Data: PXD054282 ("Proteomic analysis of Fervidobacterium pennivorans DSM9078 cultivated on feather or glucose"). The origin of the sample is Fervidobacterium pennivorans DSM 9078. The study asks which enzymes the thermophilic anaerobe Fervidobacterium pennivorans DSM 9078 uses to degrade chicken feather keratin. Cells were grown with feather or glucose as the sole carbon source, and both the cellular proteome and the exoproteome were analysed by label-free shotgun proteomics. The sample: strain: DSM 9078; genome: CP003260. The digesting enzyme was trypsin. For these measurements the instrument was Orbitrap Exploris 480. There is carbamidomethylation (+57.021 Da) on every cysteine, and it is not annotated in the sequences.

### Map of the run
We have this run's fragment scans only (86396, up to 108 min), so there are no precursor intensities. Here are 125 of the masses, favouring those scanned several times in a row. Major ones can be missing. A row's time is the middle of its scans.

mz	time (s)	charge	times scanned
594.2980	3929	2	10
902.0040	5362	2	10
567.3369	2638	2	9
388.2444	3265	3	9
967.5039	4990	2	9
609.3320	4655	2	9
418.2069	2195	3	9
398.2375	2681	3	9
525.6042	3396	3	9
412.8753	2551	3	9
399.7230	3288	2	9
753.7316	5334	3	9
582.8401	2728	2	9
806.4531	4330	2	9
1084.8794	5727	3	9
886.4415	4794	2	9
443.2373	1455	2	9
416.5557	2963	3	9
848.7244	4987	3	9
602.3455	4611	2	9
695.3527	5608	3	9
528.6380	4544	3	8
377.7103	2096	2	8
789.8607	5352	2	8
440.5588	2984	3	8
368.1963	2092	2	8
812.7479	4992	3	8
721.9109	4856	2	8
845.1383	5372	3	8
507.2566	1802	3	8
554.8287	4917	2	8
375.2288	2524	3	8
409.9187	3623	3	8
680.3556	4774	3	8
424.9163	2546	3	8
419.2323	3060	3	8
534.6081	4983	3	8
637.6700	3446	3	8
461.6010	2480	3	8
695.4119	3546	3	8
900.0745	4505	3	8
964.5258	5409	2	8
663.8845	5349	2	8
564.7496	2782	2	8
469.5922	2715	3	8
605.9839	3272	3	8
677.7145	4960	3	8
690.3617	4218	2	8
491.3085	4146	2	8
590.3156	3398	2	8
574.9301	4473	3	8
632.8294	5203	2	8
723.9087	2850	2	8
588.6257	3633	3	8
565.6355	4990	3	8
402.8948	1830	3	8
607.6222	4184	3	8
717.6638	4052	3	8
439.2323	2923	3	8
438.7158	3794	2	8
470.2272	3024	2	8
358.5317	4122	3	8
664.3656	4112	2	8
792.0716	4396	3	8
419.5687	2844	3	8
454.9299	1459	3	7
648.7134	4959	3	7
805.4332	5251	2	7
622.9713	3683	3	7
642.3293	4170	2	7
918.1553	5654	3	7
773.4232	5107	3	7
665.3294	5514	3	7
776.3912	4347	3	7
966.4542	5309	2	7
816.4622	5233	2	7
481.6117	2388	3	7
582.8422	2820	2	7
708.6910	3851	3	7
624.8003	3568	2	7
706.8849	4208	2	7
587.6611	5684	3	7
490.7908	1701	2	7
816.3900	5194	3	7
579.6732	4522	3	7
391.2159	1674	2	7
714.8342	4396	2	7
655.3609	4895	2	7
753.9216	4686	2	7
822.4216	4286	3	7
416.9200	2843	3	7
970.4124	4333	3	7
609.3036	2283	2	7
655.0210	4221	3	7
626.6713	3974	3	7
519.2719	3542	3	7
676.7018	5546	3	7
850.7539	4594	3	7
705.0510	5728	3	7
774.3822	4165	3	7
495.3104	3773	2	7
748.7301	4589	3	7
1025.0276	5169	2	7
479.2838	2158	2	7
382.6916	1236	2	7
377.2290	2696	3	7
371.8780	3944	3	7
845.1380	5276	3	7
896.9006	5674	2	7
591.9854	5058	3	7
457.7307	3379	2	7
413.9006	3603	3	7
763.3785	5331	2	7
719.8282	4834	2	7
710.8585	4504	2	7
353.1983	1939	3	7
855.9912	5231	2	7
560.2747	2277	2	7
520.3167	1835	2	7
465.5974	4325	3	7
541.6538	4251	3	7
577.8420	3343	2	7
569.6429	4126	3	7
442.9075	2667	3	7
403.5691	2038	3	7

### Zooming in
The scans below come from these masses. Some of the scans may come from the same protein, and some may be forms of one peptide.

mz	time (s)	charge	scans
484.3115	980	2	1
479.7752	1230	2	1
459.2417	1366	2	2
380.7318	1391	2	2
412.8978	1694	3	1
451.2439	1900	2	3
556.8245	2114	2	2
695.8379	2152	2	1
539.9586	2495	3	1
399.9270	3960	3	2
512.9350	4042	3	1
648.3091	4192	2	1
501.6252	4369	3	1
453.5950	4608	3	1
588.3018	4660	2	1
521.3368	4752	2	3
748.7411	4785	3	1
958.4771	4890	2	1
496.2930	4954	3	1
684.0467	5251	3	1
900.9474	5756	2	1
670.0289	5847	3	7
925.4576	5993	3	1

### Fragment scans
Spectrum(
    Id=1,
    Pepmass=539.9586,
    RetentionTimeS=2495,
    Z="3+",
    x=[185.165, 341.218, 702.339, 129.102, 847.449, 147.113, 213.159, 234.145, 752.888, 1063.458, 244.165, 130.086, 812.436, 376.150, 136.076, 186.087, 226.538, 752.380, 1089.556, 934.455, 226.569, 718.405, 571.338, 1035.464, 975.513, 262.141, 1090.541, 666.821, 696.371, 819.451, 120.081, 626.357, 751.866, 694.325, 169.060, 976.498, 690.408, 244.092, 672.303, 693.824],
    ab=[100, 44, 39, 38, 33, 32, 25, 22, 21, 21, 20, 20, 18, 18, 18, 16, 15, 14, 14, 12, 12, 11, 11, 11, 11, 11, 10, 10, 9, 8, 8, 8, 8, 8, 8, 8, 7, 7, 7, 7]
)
Peptide call: INNVRPAVDYTLDK, uncertain
From: Protein-glutamate methylesterase/protein-glutamine glutaminase (cheB, H9UCJ2), if the peptide is right
What each peak is: y_1-H2O = 129.102, y_1-NH3 = 130.086, immonium Y = 136.076, y_1 = 147.113, y_2 = 262.141, y_13++ = 752.888

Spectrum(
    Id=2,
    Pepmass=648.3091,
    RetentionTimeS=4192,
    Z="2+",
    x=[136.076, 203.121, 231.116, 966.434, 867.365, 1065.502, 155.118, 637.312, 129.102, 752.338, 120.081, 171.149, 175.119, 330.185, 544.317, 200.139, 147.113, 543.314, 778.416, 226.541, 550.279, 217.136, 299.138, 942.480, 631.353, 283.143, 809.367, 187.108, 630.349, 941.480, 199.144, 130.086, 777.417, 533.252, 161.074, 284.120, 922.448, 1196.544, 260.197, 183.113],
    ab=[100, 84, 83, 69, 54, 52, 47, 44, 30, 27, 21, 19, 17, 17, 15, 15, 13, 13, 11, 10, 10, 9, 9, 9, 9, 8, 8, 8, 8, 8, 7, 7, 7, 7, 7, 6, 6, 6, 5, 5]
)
Peptide call: VMVVDDSPFMR, secure
From: Protein-glutamate methylesterase/protein-glutamine glutaminase (cheB, H9UCJ2)
What each peak is: immonium F = 120.081, int VV-CO = 171.149, y_1 = 175.119, int VV = 199.144, a_2 = 203.121, b_2 = 231.116, b_3 = 330.185, y_9++ = 533.252, y_4 = 550.279, y_5 = 637.312, y_6 = 752.338, y_7 = 867.365, y_8 = 966.434, y_9 = 1065.502, y_10 = 1196.544

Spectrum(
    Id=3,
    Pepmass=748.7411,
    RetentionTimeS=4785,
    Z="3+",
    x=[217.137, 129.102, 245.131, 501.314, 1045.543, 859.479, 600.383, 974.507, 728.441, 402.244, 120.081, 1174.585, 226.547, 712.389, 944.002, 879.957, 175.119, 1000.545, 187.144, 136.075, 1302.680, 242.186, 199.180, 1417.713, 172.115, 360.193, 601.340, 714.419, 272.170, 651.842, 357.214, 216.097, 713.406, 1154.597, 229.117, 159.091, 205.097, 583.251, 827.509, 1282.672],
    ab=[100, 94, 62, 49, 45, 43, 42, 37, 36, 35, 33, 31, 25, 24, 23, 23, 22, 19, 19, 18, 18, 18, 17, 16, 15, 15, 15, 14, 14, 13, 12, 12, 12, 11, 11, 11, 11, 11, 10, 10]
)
Peptide call: MILKDIIDKEADMQVVGVAR, secure
From: Protein-glutamate methylesterase/protein-glutamine glutaminase (cheB, H9UCJ2)
What each peak is: y_1 = 175.119, a_2 = 217.137, int DI = 229.117, int LK = 242.186, b_2 = 245.131, int LKD = 357.214, y_4 = 402.244, y_5 = 501.314, y_6 = 600.383, b_5 = 601.340, y_12++ = 651.842, b_6 = 714.419, y_7 = 728.441, b_7 = 827.509, y_8 = 859.479, y_16++ = 879.957, y_17++ = 944.002, y_9 = 974.507, y_18++ = 1000.545, y_10 = 1045.543, y_11 = 1174.585, y_12 = 1302.680, y_13 = 1417.713

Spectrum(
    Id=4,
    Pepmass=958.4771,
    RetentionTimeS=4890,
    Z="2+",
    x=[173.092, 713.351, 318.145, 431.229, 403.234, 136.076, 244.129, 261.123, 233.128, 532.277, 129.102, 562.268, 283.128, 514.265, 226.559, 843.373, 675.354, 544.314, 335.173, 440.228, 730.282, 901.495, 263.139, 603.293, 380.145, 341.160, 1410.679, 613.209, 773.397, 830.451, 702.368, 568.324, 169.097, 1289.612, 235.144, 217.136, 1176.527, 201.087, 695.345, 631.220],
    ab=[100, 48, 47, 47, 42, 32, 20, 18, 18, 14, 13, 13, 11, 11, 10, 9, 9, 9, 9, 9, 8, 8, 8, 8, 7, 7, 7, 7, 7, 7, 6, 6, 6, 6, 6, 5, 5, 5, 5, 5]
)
Peptide call: EAEEGDVLKPGWVYVAPG, probable
From: Protein-glutamate methylesterase/protein-glutamine glutaminase (cheB, H9UCJ2)
What each peak is: immonium Y = 136.076, y_2 = 173.092, b_2 = 201.087, y_3 = 244.129, int PGW = 341.160, int YVAP = 431.229, int PGWV = 440.228, int PGWVY = 603.293, b_6-H2O = 613.209, b_6 = 631.220, b_7 = 730.282, b_8 = 843.373, b_13 = 1410.679

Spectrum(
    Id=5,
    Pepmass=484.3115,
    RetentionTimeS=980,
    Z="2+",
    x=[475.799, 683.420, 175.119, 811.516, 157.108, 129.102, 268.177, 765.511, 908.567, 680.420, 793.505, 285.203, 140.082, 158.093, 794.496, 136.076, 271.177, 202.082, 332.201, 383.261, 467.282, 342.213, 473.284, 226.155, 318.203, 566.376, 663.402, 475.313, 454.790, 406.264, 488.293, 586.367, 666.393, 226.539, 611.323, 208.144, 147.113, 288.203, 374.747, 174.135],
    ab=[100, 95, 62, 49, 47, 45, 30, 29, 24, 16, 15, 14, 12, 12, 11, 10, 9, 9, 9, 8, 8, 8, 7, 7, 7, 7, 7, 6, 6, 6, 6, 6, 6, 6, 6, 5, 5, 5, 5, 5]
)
Peptide call: RKPLANLR, secure
From: Protein-glutamate methylesterase/protein-glutamine glutaminase (cheB, H9UCJ2)
What each peak is: y_1-H2O = 157.108, y_1-NH3 = 158.093, y_1 = 175.119, int KP = 226.155, b_2-NH3 = 268.177, y_2-NH3 = 271.177, b_2 = 285.203, y_2 = 288.203, b_6-NH3++ = 332.201, y_6++ = 342.213, y_7++ = 406.264, y_4 = 473.284, p-NH3++ = 475.799, b_5 = 566.376, y_5 = 586.367, y_6-NH3 = 666.393, b_6 = 680.420, y_6 = 683.420, a_7 = 765.511, b_7 = 793.505, y_7-NH3 = 794.496, y_7 = 811.516

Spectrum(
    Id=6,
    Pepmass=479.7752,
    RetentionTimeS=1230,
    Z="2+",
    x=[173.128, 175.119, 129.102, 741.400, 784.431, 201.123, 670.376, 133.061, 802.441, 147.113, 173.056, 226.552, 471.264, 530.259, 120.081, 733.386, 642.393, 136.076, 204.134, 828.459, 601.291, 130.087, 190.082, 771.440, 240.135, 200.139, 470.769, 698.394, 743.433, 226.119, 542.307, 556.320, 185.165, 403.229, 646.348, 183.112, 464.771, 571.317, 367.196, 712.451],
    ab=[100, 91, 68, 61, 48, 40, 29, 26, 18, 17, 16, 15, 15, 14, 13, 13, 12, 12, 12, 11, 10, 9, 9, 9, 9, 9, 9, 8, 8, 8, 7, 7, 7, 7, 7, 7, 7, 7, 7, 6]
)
Peptide call: SLAQRLDR, probable
From: Protein-glutamate methylesterase/protein-glutamine glutaminase (cheB, H9UCJ2)
What each peak is: a_2 = 173.128, y_1 = 175.119, b_2-H2O = 183.112, b_2 = 201.123, y_3 = 403.229, p-H2O++ = 470.769, p-NH3++ = 471.264, y_4-NH3 = 542.307, b_5 = 556.320, y_6-NH3 = 741.400, b_7 = 784.431

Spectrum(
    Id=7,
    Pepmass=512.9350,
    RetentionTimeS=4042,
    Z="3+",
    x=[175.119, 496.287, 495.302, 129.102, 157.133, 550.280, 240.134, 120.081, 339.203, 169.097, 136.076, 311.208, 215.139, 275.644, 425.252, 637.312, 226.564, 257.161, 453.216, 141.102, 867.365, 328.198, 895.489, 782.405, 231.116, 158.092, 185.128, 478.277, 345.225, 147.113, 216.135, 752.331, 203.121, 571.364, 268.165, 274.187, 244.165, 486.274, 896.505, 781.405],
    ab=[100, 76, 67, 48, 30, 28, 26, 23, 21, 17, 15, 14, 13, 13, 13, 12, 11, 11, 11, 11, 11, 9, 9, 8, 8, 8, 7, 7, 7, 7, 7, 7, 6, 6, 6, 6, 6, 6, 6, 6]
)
Compared with scan 2, this peptide measures about 241.18 Da heavier. Recurring here: that scan's y_1, y_4, y_5, y_6 and y_7. Shifted by that mass: scan 2's b_3 to 571.364 (b_5 here).
Peptide call: IKVMVVDDSPFMR, secure
From: Protein-glutamate methylesterase/protein-glutamine glutaminase (cheB, H9UCJ2)
What each peak is: immonium F = 120.081, y_1-NH3 = 158.092, y_1 = 175.119, y_4++ = 275.644, y_4 = 550.280, b_5 = 571.364, y_5 = 637.312, y_6 = 752.331, y_7 = 867.365

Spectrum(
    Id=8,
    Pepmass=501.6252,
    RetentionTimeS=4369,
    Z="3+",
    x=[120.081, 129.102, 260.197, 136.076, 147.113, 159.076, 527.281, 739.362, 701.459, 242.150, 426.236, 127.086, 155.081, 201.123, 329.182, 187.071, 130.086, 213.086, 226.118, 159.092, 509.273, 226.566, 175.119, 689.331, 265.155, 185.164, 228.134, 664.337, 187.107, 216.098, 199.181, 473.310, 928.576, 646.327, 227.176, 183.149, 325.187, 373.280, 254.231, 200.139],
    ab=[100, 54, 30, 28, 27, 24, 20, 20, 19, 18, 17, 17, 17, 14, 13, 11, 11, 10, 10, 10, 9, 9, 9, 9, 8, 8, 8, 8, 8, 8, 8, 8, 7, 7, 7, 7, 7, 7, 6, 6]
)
Peptide call: DAM[+15.9949]KINISQILLK, secure
From: Protein-glutamate methylesterase/protein-glutamine glutaminase (cheB, H9UCJ2)
What each peak is: y_1-H2O = 129.102, y_1-NH3 = 130.086, y_1 = 147.113, a_2 = 159.076, b_2 = 187.071, y_2 = 260.197, int ISQ = 329.182, y_3 = 373.280, b_6 = 689.331, y_6 = 701.459, y_8 = 928.576

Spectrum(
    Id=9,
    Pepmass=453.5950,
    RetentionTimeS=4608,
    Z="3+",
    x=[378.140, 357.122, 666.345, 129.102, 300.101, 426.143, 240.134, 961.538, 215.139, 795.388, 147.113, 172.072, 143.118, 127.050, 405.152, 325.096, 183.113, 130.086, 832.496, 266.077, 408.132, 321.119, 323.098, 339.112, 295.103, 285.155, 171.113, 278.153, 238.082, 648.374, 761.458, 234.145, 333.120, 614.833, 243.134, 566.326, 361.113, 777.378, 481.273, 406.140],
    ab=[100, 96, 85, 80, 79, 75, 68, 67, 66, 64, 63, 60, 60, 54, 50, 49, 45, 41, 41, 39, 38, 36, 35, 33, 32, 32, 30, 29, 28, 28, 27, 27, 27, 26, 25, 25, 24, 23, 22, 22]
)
Peptide call: LNGIEALKEIMK, secure
From: Protein-glutamate methylesterase/protein-glutamine glutaminase (cheB, H9UCJ2)
What each peak is: y_1-H2O = 129.102, y_1-NH3 = 130.086, y_1 = 147.113, y_2 = 278.153, b_3 = 285.155, y_8++ = 481.273, y_10++ = 566.326, y_11-NH3++ = 614.833, y_5 = 648.374, y_6 = 761.458, y_7 = 832.496, y_8 = 961.538

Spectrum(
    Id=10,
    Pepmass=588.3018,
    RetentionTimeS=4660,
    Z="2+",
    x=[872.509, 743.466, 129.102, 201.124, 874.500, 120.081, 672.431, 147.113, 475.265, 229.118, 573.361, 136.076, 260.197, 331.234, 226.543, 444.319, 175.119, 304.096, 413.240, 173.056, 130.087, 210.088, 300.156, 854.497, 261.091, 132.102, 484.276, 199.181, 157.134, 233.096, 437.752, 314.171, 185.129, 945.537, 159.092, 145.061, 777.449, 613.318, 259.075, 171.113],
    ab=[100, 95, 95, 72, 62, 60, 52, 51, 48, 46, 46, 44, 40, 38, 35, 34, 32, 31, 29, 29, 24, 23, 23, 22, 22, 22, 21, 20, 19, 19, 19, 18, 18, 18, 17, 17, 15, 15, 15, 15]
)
Peptide call: DGMEAVELALK, favoured; or DGMEAVELAIK, outside chance
The I/L forms fit the peaks equally well.
From: Protein-glutamate methylesterase/protein-glutamine glutaminase (cheB, H9UCJ2)
What each peak is (first sequence): y_1-H2O = 129.102, y_1-NH3 = 130.087, a_2 = 145.061, y_1 = 147.113, int LA-CO = 157.134, int AV = 171.113, b_2 = 173.056, int LA = 185.129, int VE-CO = 201.124, int VE = 229.118, int ME-CO = 233.096, y_2 = 260.197, int ME = 261.091, int EAV = 300.156, b_3 = 304.096, int ELA = 314.171, y_3 = 331.234, int AVEL = 413.240, y_4 = 444.319, y_5 = 573.361, y_6 = 672.431, y_7 = 743.466, y_8-H2O = 854.497, y_8 = 872.509

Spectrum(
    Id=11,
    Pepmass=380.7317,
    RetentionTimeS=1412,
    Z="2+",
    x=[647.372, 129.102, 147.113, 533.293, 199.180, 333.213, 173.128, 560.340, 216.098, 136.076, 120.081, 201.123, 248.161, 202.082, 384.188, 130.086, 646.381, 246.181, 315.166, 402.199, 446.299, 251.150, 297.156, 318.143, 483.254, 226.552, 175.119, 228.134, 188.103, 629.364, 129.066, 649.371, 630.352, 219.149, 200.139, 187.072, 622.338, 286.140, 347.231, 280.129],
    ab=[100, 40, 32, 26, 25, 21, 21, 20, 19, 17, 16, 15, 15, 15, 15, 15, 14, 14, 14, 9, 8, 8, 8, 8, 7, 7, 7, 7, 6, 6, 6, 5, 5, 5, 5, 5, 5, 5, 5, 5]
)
Peptide call: ISNLSVK, secure
From: Protein-glutamate methylesterase/protein-glutamine glutaminase (cheB, H9UCJ2)
What each peak is: y_1-H2O = 129.102, y_1-NH3 = 130.086, y_1 = 147.113, a_2 = 173.128, int NL-CO = 200.139, b_2 = 201.123, int SN = 202.082, int NL = 228.134, y_2 = 246.181, b_3-H2O = 297.156, b_3 = 315.166, y_3 = 333.213, int SNLS = 402.199, y_4 = 446.299, y_5 = 560.340, y_6-H2O = 629.364, y_6 = 647.372

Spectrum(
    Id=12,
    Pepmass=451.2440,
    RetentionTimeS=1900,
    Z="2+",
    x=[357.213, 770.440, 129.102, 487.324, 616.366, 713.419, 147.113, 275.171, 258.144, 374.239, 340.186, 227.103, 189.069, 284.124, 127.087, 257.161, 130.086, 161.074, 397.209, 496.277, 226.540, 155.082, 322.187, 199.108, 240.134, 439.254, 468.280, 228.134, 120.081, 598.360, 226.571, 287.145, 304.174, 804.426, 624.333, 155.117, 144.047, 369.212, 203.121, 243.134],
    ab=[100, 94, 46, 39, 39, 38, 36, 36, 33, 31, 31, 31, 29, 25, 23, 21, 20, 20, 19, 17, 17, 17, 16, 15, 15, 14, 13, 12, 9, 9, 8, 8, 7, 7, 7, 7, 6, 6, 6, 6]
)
Peptide call: MGPELVQK, secure
From: Protein-glutamate methylesterase/protein-glutamine glutaminase (cheB, H9UCJ2)
What each peak is: int GP-CO = 127.087, y_1-H2O = 129.102, y_1-NH3 = 130.086, y_1 = 147.113, int GP = 155.082, a_2 = 161.074, b_2 = 189.069, int PE-CO = 199.108, int PE = 227.103, int VQ = 228.134, int EL = 243.134, y_2-H2O = 257.161, y_2-NH3 = 258.144, y_2 = 275.171, int GPE = 284.124, int PEL = 340.186, y_6++ = 357.213, y_3 = 374.239, int GPEL = 397.209, int PELV = 439.254, y_4 = 487.324, y_5-H2O = 598.360, y_5 = 616.366, y_6 = 713.419, y_7 = 770.440

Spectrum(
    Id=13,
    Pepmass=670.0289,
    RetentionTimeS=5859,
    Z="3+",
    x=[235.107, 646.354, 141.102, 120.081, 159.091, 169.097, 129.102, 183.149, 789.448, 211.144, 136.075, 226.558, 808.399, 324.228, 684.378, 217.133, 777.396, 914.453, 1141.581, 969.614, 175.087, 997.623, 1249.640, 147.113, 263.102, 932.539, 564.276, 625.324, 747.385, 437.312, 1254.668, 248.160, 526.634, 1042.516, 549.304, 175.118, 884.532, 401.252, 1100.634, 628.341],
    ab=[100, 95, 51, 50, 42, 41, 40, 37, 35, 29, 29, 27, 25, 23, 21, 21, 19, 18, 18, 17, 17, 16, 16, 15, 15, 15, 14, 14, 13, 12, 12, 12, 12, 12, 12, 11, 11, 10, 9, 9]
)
Peptide call: DFPAPILLVQHMPPGFTK, secure
From: Protein-glutamate methylesterase/protein-glutamine glutaminase (cheB, H9UCJ2)
What each peak is: immonium F = 120.081, y_1-H2O = 129.102, int PA-CO = 141.102, y_1 = 147.113, int PA = 169.097, int PI-CO = 183.149, int PI = 211.144, a_2 = 235.107, y_2 = 248.160, b_2 = 263.102, int PIL = 324.228, int PILL = 437.312, y_5 = 549.304, y_6-H2O = 628.341, y_6 = 646.354, y_12++ = 684.378, y_7 = 777.396, y_14++ = 789.448, y_8 = 914.453, y_9 = 1042.516, y_10 = 1141.581, y_11 = 1254.668

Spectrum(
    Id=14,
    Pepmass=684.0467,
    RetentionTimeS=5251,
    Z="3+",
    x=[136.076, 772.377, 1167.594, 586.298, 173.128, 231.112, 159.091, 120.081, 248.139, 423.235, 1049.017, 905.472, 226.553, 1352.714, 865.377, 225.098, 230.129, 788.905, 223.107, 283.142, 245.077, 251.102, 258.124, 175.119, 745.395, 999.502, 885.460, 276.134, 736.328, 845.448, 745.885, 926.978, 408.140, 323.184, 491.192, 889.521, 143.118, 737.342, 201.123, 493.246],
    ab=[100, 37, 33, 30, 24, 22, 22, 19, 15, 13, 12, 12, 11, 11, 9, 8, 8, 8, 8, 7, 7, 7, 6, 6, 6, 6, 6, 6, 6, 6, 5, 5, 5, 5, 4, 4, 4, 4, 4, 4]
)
Peptide call: VAEIYKENTIAVILTGMGK, uncertain
From: Protein-glutamate methylesterase/protein-glutamine glutaminase (cheB, H9UCJ2), if the peptide is right
What each peak is: immonium Y = 136.076, a_2 = 143.118, y_5 = 493.246, y_9 = 889.521

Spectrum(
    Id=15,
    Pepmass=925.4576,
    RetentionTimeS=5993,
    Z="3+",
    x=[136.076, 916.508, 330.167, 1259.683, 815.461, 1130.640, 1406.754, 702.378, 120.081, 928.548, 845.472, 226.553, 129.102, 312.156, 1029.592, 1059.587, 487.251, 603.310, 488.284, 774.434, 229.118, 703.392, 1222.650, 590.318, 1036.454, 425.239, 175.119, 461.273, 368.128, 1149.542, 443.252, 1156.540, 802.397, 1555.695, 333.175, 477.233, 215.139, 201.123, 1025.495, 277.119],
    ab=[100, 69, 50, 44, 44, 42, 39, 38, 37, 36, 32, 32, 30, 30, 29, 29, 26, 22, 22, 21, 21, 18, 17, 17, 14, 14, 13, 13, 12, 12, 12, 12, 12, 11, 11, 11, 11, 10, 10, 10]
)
Peptide call: KQAFAESLMDFLYEIVESSVPNEK, outside chance
From: ATP synthase subunit a (atpB, H9UB91), if the peptide is right
What each peak is: b_2-H2O++ = 120.081, y_1-H2O = 129.102, immonium Y = 136.076, y_4 = 487.251

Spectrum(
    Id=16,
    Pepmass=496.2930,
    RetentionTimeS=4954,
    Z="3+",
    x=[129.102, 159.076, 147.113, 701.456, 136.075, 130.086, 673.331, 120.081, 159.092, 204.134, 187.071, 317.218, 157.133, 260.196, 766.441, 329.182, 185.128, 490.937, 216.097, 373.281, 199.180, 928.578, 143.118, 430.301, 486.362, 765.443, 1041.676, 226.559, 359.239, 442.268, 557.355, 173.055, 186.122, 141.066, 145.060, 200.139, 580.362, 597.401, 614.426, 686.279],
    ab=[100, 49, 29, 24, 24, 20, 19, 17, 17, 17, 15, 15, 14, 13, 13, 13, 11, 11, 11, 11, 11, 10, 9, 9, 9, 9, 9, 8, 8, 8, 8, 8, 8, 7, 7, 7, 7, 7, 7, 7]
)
Relative to scan 8, the neutral mass is about 16.00 Da lighter. Shared peaks include that scan's b_2, y_1, y_2, y_3, y_6 and y_8. Moved by the same mass: that scan's b_6 to 673.331.
Peptide call: DAMKINISQILLK, secure
From: Protein-glutamate methylesterase/protein-glutamine glutaminase (cheB, H9UCJ2)
What each peak is: y_1-H2O = 129.102, y_1-NH3 = 130.086, y_1 = 147.113, a_2 = 159.076, b_2 = 187.071, y_2 = 260.196, int ISQ = 329.182, y_3 = 373.281, int ISQI = 442.268, y_4 = 486.362, y_5-NH3 = 597.401, y_5 = 614.426, b_6 = 673.331, y_6 = 701.456, y_8 = 928.578, y_9 = 1041.676

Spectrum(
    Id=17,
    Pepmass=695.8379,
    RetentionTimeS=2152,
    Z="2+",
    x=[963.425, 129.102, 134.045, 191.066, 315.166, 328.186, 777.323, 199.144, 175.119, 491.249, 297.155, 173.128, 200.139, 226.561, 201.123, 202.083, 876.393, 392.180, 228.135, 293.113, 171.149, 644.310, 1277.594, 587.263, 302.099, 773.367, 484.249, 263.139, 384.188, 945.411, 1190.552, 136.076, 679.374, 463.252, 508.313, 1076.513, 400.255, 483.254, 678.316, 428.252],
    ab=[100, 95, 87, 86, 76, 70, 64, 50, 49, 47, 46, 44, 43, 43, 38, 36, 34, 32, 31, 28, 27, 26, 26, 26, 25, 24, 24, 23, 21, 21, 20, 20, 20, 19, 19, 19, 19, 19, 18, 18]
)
Compared with scan 11, this peptide measures about 630.21 Da heavier. Recurring here: scan 11's b_2 and b_3. Moved by the same mass: that scan's y_1 to 777.323 (y_7 here), y_2 to 876.393 (y_8 here), y_3 to 963.425 (y_9 here), y_4 to 1076.513 (y_10 here), y_5 to 1190.552 (y_11 here).
Peptide call: ISNLSVKEAEEGD, secure
From: Protein-glutamate methylesterase/protein-glutamine glutaminase (cheB, H9UCJ2)
What each peak is: y_1 = 134.045, a_2 = 173.128, y_2 = 191.066, int NL-CO = 200.139, b_2 = 201.123, int SN = 202.083, int NL = 228.135, b_3-H2O = 297.155, y_3-H2O = 302.099, b_3 = 315.166, a_4 = 400.255, b_4 = 428.252, b_9-NH3++ = 463.252, y_11-NH3++ = 587.263, y_7 = 777.323, y_8 = 876.393, y_9-H2O = 945.411, y_9 = 963.425, y_10 = 1076.513, y_11 = 1190.552, y_12 = 1277.594

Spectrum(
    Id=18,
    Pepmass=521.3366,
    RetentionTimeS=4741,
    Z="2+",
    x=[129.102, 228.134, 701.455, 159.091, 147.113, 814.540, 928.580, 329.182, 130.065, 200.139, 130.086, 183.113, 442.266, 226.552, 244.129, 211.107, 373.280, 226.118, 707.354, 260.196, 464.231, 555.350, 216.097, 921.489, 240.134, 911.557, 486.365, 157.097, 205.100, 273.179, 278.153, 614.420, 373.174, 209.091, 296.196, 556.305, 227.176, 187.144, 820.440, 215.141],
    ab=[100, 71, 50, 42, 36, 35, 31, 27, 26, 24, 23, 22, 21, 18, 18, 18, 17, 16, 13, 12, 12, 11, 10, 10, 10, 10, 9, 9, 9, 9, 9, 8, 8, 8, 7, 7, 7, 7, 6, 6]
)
Compared with scan 16, the neutral mass is about 445.20 Da lighter. The peaks in common include scan 16's y_1, y_2, y_3, y_4, y_5, y_6 and y_8. Shifted by that mass: that scan's b_6 to 228.134 (b_2 here).
Peptide call: INISQILLK, secure
From: Protein-glutamate methylesterase/protein-glutamine glutaminase (cheB, H9UCJ2)
What each peak is: y_1-H2O = 129.102, y_1-NH3 = 130.086, y_1 = 147.113, a_2 = 200.139, b_2-NH3 = 211.107, int SQ = 216.097, int IL = 227.176, b_2 = 228.134, y_2 = 260.196, int ISQ = 329.182, y_3 = 373.280, int ISQI = 442.266, y_4 = 486.365, b_5 = 556.305, y_5 = 614.420, y_6 = 701.455, y_7 = 814.540, y_8-NH3 = 911.557, y_8 = 928.580

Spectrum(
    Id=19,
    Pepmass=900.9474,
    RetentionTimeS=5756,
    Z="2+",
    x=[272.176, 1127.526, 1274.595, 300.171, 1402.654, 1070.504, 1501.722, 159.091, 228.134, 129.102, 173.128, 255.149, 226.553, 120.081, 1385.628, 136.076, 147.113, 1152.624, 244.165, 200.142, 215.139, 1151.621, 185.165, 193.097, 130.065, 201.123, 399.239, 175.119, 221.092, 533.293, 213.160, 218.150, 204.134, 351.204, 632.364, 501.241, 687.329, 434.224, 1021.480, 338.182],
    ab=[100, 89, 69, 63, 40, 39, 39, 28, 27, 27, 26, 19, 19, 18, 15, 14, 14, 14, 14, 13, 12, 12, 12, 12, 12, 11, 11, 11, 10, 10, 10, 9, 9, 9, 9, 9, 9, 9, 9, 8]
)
Peptide call: WIVQFGPTNAWYYR, secure
From: ATP synthase subunit a (atpB, H9UB91)
What each peak is: immonium F = 120.081, immonium Y = 136.076, immonium W = 159.091, y_1 = 175.119, int IV-CO = 185.165, int IV = 213.160, int VQ = 228.134, a_2 = 272.176, b_2 = 300.171, y_2 = 338.182, b_3 = 399.239, y_3 = 501.241, y_4 = 687.329, y_8 = 1070.504, y_9 = 1127.526, y_10 = 1274.595, y_11-NH3 = 1385.628, y_11 = 1402.654, y_12 = 1501.722

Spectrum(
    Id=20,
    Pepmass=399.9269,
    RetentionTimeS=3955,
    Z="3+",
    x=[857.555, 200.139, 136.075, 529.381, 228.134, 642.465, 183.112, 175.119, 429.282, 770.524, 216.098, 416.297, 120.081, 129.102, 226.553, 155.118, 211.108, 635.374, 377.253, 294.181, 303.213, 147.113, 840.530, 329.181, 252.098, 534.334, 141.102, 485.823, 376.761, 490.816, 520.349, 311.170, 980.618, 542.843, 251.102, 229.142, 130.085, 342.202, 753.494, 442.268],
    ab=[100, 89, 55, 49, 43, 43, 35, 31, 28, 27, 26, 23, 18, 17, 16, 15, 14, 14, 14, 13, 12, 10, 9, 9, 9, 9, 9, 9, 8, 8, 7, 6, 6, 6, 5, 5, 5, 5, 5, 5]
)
Against scan 18, the neutral mass is about 156.10 Da heavier. The peaks in common include scan 18's b_2. Shifted by that mass: that scan's y_1 to 303.213 (y_2 here), y_2 to 416.297 (y_3 here), y_3 to 529.381 (y_4 here), y_4 to 642.465 (y_5 here), y_5 to 770.524 (y_6 here).
Peptide call: INISQILLKR, secure
From: Protein-glutamate methylesterase/protein-glutamine glutaminase (cheB, H9UCJ2)
What each peak is: y_1 = 175.119, a_2 = 200.139, b_2-NH3 = 211.108, int SQ = 216.098, b_2 = 228.134, y_2 = 303.213, int ISQ-H2O = 311.170, int ISQ = 329.181, y_6-NH3++ = 377.253, y_3 = 416.297, y_7++ = 429.282, int ISQI = 442.268, y_8++ = 485.823, y_4 = 529.381, y_9-NH3++ = 534.334, y_9++ = 542.843, y_5 = 642.465, y_6-NH3 = 753.494, y_6 = 770.524, y_7-NH3 = 840.530, y_7 = 857.555

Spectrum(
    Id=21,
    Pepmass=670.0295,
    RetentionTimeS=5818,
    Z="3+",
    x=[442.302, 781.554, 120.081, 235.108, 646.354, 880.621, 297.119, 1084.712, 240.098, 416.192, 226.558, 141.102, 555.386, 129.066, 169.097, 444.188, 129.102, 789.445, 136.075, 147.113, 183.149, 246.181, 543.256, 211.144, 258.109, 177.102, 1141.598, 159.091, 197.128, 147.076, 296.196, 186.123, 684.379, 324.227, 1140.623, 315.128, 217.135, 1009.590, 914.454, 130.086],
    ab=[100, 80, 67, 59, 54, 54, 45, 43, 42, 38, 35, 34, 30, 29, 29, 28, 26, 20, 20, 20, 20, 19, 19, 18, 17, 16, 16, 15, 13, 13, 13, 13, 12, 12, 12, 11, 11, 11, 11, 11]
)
The same precursor as scan 13. Recurring here: that scan's y_1, y_6, y_8, y_12++ and y_14++.
Peptide call: DFPAPILLVQHMPPGFTK, probable
From: Protein-glutamate methylesterase/protein-glutamine glutaminase (cheB, H9UCJ2)
What each peak is: immonium F = 120.081, y_1-H2O = 129.102, y_1-NH3 = 130.086, y_1 = 147.113, a_2 = 235.108, int PIL = 324.227, y_6 = 646.354, y_12++ = 684.379, y_14++ = 789.445, y_8 = 914.454

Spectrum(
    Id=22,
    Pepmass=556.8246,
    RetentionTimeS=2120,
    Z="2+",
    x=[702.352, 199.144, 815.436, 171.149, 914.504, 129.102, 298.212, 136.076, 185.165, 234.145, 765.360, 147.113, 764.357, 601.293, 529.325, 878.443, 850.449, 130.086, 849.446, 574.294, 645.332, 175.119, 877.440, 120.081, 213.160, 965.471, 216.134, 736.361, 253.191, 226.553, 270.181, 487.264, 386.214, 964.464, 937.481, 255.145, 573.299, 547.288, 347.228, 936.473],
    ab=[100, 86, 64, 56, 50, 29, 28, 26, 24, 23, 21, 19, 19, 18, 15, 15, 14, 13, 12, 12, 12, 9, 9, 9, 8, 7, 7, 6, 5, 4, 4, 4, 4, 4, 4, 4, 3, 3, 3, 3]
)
Peptide call: VVVIGASTGGPR, secure
From: Protein-glutamate methylesterase/protein-glutamine glutaminase (cheB, H9UCJ2)
What each peak is: a_2 = 171.149, y_1 = 175.119, int VI-CO = 185.165, b_2 = 199.144, int VI = 213.160, y_2-NH3 = 255.145, int VIG = 270.181, b_3 = 298.212, y_4 = 386.214, y_5 = 487.264, y_6 = 574.294, y_7 = 645.332, y_8 = 702.352, y_9 = 815.436, y_10 = 914.504

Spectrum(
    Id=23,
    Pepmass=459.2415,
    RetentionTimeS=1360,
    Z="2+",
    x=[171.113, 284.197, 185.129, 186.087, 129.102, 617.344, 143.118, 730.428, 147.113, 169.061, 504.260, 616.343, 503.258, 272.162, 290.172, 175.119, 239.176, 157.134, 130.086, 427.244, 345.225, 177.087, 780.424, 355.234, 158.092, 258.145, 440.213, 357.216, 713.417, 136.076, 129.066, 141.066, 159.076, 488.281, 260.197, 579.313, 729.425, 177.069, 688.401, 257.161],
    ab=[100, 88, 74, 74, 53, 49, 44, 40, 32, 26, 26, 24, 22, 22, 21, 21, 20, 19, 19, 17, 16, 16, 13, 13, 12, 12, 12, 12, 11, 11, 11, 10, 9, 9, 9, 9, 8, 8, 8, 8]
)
Compared with scan 12, this peptide measures about 15.99 Da heavier. The peaks in common include that scan's y_1, y_6 and y_6++.
Peptide call: M[+15.9949]GPELVQK, probable
From: Protein-glutamate methylesterase/protein-glutamine glutaminase (cheB, H9UCJ2)
What each peak is: y_1-H2O = 129.102, y_1-NH3 = 130.086, b_2-CH4SO = 141.066, y_1 = 147.113, a_2 = 177.069, y_2-H2O = 257.161, y_2-NH3 = 258.145, y_6++ = 357.216, p-CH4SO++ = 427.244, b_6-CH4SO = 579.313, y_6 = 713.417

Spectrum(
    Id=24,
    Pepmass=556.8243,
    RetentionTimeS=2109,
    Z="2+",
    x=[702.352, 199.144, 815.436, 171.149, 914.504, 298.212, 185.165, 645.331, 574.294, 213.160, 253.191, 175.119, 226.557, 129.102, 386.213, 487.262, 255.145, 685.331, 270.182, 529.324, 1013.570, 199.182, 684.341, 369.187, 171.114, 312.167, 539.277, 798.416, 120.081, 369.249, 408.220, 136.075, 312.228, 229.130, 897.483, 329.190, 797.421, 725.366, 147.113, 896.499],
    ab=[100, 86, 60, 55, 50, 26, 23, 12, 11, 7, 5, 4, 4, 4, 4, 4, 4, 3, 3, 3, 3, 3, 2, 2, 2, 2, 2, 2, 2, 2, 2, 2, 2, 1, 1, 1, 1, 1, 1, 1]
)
The same precursor as scan 22 and at about the same time. Recurring here: that scan's y_1, y_4, y_5, y_6, y_7, y_8, y_9 and y_10.
Peptide call: VVVIGASTGGPR, secure
From: Protein-glutamate methylesterase/protein-glutamine glutaminase (cheB, H9UCJ2)
What each peak is: int IG = 171.114, a_2 = 171.149, y_1 = 175.119, int VI-CO = 185.165, b_2 = 199.144, int VI = 213.160, y_2-NH3 = 255.145, int VIG = 270.182, b_3 = 298.212, y_3-NH3 = 312.167, int VVI = 312.228, y_3 = 329.190, y_4-NH3 = 369.187, int VVIG = 369.249, y_4 = 386.213, y_9++ = 408.220, y_5 = 487.262, y_6 = 574.294, y_7 = 645.331, y_8-H2O = 684.341, y_8-NH3 = 685.331, y_8 = 702.352, y_9-H2O = 797.421, y_9-NH3 = 798.416, y_9 = 815.436, y_10-H2O = 896.499, y_10-NH3 = 897.483, y_10 = 914.504, y_11 = 1013.570

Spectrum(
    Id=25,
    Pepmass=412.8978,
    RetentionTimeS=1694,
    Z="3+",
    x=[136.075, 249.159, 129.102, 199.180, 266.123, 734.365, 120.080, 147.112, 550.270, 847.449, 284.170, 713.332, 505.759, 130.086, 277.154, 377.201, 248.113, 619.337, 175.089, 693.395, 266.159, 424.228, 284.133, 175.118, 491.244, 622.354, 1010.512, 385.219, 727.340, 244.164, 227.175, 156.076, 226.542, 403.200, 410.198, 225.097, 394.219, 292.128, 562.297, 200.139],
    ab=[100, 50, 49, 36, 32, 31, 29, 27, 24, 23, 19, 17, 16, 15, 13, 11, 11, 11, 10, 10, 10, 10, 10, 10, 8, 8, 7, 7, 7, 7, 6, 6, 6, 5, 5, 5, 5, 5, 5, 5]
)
Peptide call: IIYLDKNTEK, secure
From: Protein-glutamate methylesterase/protein-glutamine glutaminase (cheB, H9UCJ2)
What each peak is: y_1-H2O = 129.102, y_1-NH3 = 130.086, immonium Y = 136.075, y_1 = 147.112, a_2 = 199.180, b_2 = 227.175, int IY-CO = 249.159, int IY = 277.154, y_3 = 377.201, y_7++ = 424.228, y_4 = 491.244, y_8++ = 505.759, y_9++ = 562.297, y_5 = 619.337, y_6 = 734.365, y_7 = 847.449, y_8 = 1010.512

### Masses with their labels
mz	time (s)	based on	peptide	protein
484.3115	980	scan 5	RKPLANLR	cheB
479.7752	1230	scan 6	SLAQRLDR	cheB
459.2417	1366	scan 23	M[+15.9949]GPELVQK	cheB
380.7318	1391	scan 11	ISNLSVK	cheB
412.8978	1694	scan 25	IIYLDKNTEK	cheB
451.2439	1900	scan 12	MGPELVQK	cheB
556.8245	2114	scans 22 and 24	VVVIGASTGGPR	cheB
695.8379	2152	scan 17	ISNLSVKEAEEGD	cheB
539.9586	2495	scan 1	INNVRPAVDYTLDK (uncertain)	cheB, if the peptide is right
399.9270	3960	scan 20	INISQILLKR	cheB
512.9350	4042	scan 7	IKVMVVDDSPFMR	cheB
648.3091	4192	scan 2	VMVVDDSPFMR	cheB
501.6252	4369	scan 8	DAM[+15.9949]KINISQILLK	cheB
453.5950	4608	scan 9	LNGIEALKEIMK	cheB
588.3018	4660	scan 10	DGMEAVELALK (I or L uncertain)	cheB
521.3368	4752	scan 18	INISQILLK	cheB
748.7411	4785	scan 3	MILKDIIDKEADMQVVGVAR	cheB
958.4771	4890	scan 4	EAEEGDVLKPGWVYVAPG	cheB
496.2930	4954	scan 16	DAMKINISQILLK	cheB
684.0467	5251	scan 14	VAEIYKENTIAVILTGMGK (uncertain)	cheB, if the peptide is right
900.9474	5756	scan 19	WIVQFGPTNAWYYR	atpB
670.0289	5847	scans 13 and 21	DFPAPILLVQHMPPGFTK	cheB
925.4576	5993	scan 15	KQAFAESLMDFLYEIVESSVPNEK (only a guess)	atpB, if the peptide is right

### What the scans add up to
- Scans 2, 3, 4, 5, 6, 7, 8, 9, 10, 11, 12, 13, 16, 17, 18, 20, 21, 22, 23, 24 and 25: 17 peptides of Protein-glutamate methylesterase/protein-glutamine glutaminase (cheB, H9UCJ2). These scans cover residues 6-49, 64-75, 121-128, 131-151, 160-171, 183-233 and 247-256 of its 345 residues. Scans 1 and 14 may belong here too.